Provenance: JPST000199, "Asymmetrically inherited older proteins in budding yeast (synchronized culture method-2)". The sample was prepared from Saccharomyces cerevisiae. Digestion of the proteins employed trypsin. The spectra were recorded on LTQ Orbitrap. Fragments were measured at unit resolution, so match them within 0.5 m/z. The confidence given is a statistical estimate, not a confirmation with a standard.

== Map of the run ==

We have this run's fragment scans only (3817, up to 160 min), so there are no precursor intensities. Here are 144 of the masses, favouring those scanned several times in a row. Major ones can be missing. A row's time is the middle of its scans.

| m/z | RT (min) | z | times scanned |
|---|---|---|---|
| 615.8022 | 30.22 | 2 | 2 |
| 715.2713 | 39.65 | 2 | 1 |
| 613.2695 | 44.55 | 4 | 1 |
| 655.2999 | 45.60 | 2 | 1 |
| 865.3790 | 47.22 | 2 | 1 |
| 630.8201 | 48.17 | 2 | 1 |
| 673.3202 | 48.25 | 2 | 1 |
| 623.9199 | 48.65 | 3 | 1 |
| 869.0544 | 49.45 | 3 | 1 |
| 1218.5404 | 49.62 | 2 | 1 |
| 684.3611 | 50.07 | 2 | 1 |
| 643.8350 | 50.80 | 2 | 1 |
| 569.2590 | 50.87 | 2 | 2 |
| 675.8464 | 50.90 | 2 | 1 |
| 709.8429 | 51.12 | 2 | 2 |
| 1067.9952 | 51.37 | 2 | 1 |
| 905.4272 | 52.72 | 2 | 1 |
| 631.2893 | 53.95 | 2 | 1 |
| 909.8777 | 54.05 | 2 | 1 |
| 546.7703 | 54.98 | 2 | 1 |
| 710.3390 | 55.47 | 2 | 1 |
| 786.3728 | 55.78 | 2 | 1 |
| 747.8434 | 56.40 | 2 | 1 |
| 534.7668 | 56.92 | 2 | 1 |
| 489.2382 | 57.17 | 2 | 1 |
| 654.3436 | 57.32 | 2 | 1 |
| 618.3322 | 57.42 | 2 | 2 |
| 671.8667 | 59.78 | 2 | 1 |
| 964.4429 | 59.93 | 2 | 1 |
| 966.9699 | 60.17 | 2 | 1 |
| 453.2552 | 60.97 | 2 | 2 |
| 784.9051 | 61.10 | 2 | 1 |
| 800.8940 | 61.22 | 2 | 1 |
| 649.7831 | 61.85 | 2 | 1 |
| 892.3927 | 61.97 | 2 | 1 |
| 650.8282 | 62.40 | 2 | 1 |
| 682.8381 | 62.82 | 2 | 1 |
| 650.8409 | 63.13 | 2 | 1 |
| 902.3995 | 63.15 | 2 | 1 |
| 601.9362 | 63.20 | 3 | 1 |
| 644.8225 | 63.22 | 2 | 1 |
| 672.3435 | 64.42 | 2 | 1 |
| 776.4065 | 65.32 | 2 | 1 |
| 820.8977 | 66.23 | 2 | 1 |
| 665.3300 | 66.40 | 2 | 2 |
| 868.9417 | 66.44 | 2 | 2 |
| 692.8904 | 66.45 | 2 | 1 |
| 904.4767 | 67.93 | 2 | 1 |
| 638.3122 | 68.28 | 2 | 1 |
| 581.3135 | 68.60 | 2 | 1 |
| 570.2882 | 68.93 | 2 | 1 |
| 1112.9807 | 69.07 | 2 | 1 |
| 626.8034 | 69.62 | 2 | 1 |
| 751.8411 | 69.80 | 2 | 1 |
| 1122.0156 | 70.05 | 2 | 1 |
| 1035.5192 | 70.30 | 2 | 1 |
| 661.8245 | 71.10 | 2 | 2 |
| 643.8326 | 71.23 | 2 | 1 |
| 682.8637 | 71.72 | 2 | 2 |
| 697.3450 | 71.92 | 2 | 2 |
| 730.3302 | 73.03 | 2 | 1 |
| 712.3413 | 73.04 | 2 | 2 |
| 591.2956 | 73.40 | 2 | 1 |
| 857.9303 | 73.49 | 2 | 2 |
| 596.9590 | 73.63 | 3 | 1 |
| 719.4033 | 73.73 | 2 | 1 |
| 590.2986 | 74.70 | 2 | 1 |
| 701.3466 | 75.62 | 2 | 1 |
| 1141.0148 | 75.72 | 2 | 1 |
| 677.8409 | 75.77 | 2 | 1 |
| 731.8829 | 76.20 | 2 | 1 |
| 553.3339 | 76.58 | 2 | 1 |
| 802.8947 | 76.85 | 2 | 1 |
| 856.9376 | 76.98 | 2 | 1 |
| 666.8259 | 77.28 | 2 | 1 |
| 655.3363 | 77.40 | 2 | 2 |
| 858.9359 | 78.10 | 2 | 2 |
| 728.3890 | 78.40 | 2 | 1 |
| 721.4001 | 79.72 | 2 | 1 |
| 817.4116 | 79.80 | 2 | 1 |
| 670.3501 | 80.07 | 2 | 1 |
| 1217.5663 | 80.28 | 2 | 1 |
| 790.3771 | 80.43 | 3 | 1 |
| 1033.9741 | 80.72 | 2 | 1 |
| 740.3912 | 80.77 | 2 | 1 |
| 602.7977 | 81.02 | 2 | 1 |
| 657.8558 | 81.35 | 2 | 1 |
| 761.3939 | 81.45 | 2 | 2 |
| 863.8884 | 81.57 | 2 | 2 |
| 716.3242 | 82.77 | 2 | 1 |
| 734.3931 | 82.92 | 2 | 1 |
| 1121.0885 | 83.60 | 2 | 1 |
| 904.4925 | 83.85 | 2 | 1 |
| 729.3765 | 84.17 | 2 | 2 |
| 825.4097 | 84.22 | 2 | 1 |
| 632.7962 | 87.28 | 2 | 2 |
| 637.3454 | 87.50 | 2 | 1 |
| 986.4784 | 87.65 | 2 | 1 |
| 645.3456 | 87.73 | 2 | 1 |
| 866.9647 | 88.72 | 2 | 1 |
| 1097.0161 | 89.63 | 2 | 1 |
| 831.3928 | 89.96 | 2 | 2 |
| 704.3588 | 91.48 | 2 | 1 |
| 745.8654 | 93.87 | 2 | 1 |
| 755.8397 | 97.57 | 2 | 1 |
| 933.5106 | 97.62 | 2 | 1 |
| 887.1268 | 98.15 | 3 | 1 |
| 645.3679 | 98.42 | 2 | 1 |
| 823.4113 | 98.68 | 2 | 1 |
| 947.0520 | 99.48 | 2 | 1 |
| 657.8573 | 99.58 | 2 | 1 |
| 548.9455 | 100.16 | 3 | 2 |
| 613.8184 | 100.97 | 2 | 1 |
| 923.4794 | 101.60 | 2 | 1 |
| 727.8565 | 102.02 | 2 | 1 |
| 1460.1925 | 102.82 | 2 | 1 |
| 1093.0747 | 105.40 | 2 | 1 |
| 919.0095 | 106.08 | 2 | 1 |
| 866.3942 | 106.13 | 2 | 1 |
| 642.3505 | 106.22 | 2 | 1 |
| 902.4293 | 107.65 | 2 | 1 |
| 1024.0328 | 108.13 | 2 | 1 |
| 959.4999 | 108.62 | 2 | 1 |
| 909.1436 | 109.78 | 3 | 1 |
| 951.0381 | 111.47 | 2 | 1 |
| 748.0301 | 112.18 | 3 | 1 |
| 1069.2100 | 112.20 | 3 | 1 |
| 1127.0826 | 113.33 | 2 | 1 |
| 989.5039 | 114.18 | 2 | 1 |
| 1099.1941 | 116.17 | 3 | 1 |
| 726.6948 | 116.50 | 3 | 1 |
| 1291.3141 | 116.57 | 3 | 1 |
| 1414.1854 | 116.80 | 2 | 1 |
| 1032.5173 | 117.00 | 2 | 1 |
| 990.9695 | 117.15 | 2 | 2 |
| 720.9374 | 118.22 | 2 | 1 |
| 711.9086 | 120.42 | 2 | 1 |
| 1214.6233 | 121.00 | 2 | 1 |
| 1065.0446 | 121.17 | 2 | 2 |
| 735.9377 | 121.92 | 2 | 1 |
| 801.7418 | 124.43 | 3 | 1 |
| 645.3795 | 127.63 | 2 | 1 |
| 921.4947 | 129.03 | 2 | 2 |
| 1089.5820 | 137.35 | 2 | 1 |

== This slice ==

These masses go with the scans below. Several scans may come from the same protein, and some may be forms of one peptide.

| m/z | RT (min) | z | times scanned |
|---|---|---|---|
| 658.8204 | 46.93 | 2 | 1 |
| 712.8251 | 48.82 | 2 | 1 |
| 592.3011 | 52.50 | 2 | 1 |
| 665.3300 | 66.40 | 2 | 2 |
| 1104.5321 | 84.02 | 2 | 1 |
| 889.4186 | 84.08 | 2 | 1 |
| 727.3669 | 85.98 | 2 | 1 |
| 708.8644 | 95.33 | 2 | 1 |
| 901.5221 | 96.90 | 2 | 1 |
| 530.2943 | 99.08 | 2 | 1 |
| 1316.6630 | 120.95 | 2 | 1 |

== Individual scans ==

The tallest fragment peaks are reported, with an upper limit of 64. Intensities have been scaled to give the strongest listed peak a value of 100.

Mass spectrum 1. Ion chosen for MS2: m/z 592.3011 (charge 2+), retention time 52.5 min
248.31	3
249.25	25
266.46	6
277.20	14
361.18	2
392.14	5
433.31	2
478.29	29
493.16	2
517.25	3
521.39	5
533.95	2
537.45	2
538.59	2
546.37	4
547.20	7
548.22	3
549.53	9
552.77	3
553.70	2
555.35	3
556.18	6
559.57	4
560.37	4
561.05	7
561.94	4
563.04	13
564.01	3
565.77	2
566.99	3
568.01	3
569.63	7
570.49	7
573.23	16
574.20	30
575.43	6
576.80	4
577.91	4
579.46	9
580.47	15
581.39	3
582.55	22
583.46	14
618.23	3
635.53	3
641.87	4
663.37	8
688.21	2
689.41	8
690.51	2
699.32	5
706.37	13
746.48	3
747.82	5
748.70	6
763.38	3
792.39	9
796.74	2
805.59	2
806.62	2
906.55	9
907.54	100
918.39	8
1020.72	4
Proposed peptide: YIDENAPDLK(+6.02) [99%]
Protein: Transcription factor PDR1 (PDR1, P12383)
Interpreted peaks:
y4	478.29
y5	549.53
y6	663.37
y7	792.39
y8	907.54
b2	277.20
b3	392.14
b4	521.39
b6	706.37
b8	918.39
y2-H2O	248.31
b5-NH3	618.23
b6-NH3	689.41
a2 or y2-NH3	249.25
b6-NH3 M+1	690.51

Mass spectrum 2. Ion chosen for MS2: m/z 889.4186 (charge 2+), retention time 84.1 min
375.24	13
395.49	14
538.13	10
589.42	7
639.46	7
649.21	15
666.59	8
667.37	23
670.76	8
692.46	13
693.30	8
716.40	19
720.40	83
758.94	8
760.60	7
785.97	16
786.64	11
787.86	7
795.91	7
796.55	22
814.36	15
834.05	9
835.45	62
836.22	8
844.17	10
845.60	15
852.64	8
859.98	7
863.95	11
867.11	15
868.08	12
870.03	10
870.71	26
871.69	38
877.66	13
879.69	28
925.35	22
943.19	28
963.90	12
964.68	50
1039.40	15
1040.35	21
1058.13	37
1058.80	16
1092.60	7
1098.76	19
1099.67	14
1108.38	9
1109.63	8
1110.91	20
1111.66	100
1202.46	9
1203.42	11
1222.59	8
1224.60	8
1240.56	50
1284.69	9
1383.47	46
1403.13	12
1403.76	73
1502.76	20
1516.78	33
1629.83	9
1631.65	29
Proposed peptide: TC(+57.02)IYEFEDPEVLEK(+6.02) [99%]
Protein: RNA annealing protein YRA2 (YRA2, P36036)
Interpreted peaks:
y3	395.49
y6	720.40
y7	835.45
y8	964.68
y9	1111.66
y10	1240.56
y11	1403.76
y12	1516.78
y12^2+	758.94
b3	375.24
b4	538.13
b5	667.37
b6	814.36
b8	1058.13
b10	1284.69
b11	1383.47
y10-H2O	1222.59
b5-H2O	649.21
b7-H2O	925.35
b8-H2O	1040.35
a5	639.46

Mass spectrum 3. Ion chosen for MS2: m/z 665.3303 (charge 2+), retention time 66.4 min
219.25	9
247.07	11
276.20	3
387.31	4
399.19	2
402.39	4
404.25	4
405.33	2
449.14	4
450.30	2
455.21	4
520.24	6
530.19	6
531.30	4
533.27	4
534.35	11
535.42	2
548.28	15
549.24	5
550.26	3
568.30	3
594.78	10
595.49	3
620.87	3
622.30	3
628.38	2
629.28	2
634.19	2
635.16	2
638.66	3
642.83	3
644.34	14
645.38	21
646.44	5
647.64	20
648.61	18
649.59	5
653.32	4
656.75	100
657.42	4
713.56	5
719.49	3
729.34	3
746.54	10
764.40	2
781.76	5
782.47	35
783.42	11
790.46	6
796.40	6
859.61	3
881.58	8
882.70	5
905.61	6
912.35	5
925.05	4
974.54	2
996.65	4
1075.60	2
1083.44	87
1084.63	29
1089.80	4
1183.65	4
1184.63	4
Proposed peptide: FVSDVLEEEEK(+6.02) [98%]
Protein: Nonsense-mediated mRNA decay protein 2 (NMD2, P38798)
Interpreted peaks:
y6	782.47
y7	881.58
y8	996.65
y9	1083.44
b2	247.07
b4	449.14
b5	548.28
b7	790.46
y6-H2O	764.40
b5-H2O	530.19
a2	219.25
parent-H2O^2+	656.75
b5 M+1	549.24
y6 M+1	783.42
y7 M+1	882.70
y9 M+1	1084.63

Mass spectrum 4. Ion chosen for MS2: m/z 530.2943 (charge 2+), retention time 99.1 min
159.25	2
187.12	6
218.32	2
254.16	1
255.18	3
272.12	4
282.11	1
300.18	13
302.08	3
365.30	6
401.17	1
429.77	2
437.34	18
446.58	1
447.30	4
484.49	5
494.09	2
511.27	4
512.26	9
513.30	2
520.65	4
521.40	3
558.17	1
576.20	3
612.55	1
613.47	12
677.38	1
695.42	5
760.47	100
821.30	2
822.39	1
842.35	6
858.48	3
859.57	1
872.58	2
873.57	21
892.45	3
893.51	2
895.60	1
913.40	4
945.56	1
Proposed peptide: DAIFELFAK(+6.02) [99%]
Protein: Nuclear localization sequence-binding protein (NSR1, P27476)
Interpreted peaks:
y4	484.49
y5	613.47
y6	760.47
y7	873.57
y7^2+	437.34
b2	187.12
b3	300.18
b4	447.30
b5	576.20
a2	159.25
a3	272.12
parent-H2O^2+	521.40

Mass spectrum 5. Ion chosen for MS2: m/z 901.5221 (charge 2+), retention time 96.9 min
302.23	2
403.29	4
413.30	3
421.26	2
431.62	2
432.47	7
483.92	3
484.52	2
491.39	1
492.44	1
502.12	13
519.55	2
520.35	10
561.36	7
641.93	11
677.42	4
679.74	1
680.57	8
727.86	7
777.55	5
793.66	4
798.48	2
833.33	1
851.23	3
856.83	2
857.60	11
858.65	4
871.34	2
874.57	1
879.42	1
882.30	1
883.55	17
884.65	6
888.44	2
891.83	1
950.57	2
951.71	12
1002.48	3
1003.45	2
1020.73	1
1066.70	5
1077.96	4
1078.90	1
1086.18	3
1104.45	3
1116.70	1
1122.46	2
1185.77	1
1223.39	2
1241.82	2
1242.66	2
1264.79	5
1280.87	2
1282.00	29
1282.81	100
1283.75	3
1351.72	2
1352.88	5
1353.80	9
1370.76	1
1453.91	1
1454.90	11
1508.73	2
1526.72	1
Proposed peptide: not identified

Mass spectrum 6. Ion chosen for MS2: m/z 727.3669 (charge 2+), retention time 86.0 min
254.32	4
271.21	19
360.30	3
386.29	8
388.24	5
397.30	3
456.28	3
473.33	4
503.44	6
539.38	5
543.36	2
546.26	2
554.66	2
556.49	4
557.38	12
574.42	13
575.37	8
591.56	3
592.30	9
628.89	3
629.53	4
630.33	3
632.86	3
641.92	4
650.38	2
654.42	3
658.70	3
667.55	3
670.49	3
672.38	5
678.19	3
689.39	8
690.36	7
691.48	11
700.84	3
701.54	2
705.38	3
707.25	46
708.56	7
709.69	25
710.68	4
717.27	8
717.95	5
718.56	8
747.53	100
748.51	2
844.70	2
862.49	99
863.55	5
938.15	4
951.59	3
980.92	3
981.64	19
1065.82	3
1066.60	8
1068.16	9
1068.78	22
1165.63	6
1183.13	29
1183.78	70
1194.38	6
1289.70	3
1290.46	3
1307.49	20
Proposed peptide: NGVDSLDPFDQIK(+6.02) [99%]
Protein: Vacuolar protein sorting-associated protein 1 (VPS1, P21576)
Interpreted peaks:
y8	981.64
y9	1068.78
y10	1183.78
y10^2+	592.30
y12^2+	670.49
b3	271.21
b4	386.29
b5	473.33
b7	701.54
y10-H2O	1165.63
b3-NH3	254.32
b5-NH3	456.28
parent-H2O^2+	718.56

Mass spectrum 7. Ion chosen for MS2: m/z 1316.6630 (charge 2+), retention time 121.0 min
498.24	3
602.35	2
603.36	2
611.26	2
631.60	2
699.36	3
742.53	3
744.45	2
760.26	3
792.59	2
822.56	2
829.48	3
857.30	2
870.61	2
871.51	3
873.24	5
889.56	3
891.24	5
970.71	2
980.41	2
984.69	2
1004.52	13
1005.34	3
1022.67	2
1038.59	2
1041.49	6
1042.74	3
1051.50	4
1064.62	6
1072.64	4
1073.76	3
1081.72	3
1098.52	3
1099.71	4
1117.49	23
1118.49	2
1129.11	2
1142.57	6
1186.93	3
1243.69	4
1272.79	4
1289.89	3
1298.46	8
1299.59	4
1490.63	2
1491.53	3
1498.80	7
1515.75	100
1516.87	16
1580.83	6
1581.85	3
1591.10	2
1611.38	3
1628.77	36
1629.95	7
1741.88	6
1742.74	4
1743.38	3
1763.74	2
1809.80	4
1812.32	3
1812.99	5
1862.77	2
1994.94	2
Proposed peptide: FIDEPFAAILPEFTGNGPNLDNLK [99%]
Protein: D-arabinose dehydrogenase [NAD(P)+] heavy chain (ARA1, P38115)
Interpreted peaks:
y10	1041.49
y11	1142.57
y14	1515.75
y15	1628.77
y16	1741.88
y16^2+	871.51
y17	1812.99
y20^2+	1064.62
y21^2+	1129.11
b9	1004.52
b10	1117.49
b13	1490.63
y6-NH3	699.36
b9 M+1	1005.34
b10 M+1	1118.49
y14 M+1	1516.87
y15 M+1	1629.95
y16 M+1	1742.74

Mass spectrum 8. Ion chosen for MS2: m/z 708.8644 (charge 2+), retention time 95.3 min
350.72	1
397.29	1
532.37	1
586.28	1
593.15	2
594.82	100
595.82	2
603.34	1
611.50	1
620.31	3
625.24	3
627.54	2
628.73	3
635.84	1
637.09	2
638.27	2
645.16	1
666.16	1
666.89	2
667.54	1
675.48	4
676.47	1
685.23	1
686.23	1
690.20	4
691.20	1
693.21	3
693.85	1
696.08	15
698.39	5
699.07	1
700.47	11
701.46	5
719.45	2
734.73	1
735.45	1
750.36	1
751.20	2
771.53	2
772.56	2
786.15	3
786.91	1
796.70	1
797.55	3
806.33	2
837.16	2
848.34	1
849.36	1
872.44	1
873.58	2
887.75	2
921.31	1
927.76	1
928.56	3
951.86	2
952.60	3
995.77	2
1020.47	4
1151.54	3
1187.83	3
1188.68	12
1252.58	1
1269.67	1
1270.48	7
Proposed peptide: DIPYMVSDVMLK(+6.02) [99%]
Protein: Damage-control phosphatase YMR027W (YMR027W, Q04371)
Interpreted peaks:
y6	698.39
y7	797.55
y8	928.56
y10	1188.68
y10^2+	594.82
b5	620.31
b6	719.45
b7	806.33
b9	1020.47
b10	1151.54

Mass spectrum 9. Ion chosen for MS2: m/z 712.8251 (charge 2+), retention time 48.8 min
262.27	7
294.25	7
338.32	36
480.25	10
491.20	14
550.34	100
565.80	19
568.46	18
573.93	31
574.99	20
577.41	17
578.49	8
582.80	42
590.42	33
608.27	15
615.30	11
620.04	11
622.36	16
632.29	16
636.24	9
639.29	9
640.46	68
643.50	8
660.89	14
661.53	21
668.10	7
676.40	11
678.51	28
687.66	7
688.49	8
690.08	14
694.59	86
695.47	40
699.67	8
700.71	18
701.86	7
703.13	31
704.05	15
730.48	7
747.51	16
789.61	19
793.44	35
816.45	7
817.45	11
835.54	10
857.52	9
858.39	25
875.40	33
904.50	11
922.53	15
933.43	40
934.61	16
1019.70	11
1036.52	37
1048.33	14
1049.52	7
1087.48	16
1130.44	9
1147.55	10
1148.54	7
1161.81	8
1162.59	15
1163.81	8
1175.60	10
Proposed peptide: FIQNEDQPDYR [99%]
Protein: Siroheme biosynthesis protein MET8 (MET8, P15807)
Interpreted peaks:
y2	338.32
y4	550.34
y5	678.51
y6	793.44
y7	922.53
y8	1036.52
y9^2+	582.80
y10^2+	639.29
b5	632.29
b6	747.51
b7	875.40
b9	1087.48
y7-H2O	904.50
y9-NH3	1147.55
b5-NH3	615.30
b6-NH3	730.48
b7-H2O	857.52
b7-NH3	858.39
y9-NH3 M+1	1148.54

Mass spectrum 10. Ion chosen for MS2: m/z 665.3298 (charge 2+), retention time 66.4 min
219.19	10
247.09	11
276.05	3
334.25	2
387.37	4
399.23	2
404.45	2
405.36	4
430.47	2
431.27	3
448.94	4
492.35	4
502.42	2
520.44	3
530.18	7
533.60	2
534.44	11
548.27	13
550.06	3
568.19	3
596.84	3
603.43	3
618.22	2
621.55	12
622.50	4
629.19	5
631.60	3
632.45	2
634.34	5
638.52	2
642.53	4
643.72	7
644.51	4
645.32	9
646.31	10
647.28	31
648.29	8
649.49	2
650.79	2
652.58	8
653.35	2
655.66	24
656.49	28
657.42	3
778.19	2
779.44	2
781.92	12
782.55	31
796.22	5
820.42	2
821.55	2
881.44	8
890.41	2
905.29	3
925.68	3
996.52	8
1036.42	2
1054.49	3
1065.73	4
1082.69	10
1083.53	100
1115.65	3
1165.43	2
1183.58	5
Same precursor as scan 3 and at about the same time. Recurring here: that scan's b2, b5, y6, y7, y8 and y9.
Proposed peptide: FVSDVLEEEEK(+6.02) [65%]; or anything else [35%]
Protein: Nonsense-mediated mRNA decay protein 2 (NMD2, P38798), if the peptide is right
Interpreted peaks:
y6	782.55
y7	881.44
y8	996.52
y9	1083.53
b2	247.09
b3	334.25
b5	548.27
b4-H2O	431.27
b5-H2O	530.18
a2	219.19
parent-H2O^2+	656.49

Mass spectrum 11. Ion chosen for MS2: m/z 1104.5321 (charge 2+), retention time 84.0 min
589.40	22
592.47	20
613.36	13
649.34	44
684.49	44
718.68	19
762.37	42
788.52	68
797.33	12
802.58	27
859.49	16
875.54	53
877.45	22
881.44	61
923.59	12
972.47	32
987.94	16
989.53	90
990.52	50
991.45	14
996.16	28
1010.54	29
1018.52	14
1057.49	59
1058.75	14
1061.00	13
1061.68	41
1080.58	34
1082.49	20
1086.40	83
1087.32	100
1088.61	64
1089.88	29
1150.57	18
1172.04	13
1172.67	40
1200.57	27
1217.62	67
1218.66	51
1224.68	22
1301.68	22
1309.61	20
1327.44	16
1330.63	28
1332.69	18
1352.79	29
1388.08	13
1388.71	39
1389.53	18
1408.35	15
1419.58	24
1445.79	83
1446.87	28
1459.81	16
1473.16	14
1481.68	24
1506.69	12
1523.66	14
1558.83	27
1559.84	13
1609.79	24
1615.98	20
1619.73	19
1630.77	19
Proposed peptide: QLEEVQEQLTEYESQNLK [90%]
Protein: GRIP domain-containing protein RUD3 (RUD3, Q12234)
Interpreted peaks:
y5	589.40
y7	881.44
y8	1010.54
y10	1224.68
y11	1352.79
y12	1481.68
y13	1609.79
b13	1619.73
b11-H2O	1309.61

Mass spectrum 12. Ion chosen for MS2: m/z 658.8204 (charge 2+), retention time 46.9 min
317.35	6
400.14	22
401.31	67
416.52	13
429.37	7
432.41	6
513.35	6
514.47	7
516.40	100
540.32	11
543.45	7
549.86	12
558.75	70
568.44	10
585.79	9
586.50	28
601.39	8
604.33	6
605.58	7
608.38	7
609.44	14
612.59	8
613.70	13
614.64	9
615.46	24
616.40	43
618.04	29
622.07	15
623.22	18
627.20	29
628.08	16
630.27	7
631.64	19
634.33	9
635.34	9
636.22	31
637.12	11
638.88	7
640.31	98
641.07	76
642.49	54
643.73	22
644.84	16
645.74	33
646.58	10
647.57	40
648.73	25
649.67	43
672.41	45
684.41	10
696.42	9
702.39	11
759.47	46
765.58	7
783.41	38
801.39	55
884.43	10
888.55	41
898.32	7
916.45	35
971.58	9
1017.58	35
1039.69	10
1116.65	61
Proposed peptide: TVVEESGVDPER [99%]
Protein: D-ribulokinase YDR109C (YDR109C, Q04585)
Interpreted peaks:
y3	401.31
y4	516.40
y5	615.46
y6	672.41
y7	759.47
y8	888.55
y9	1017.58
y10	1116.65
y10^2+	558.75
y11^2+	608.38
b4	429.37
b7	702.39
b8	801.39
b9	916.45
b5-H2O	540.32
b7-H2O	684.41
parent-H2O^2+	649.67

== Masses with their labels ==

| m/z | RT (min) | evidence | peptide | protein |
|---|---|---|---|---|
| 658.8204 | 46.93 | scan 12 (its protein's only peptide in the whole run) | TVVEESGVDPER | YDR109C (rests on one peptide) |
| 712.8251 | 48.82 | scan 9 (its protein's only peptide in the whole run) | FIQNEDQPDYR | MET8 (rests on one peptide) |
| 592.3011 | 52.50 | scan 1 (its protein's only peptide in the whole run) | YIDENAPDLK(+6.02) | PDR1 (rests on one peptide) |
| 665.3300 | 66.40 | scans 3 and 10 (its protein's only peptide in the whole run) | FVSDVLEEEEK(+6.02) | NMD2 (rests on one peptide) |
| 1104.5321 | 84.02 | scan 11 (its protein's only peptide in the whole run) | QLEEVQEQLTEYESQNLK | RUD3 (rests on one peptide) |
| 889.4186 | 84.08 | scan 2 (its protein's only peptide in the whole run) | TC(+57.02)IYEFEDPEVLEK(+6.02) | YRA2 (rests on one peptide) |
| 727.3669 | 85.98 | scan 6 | NGVDSLDPFDQIK(+6.02) | VPS1 |
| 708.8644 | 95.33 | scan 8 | DIPYMVSDVMLK(+6.02) | YMR027W |
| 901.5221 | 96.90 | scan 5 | not assigned | - |
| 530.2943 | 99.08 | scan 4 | DAIFELFAK(+6.02) | NSR1 |
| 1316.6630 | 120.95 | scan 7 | FIDEPFAAILPEFTGNGPNLDNLK | ARA1 |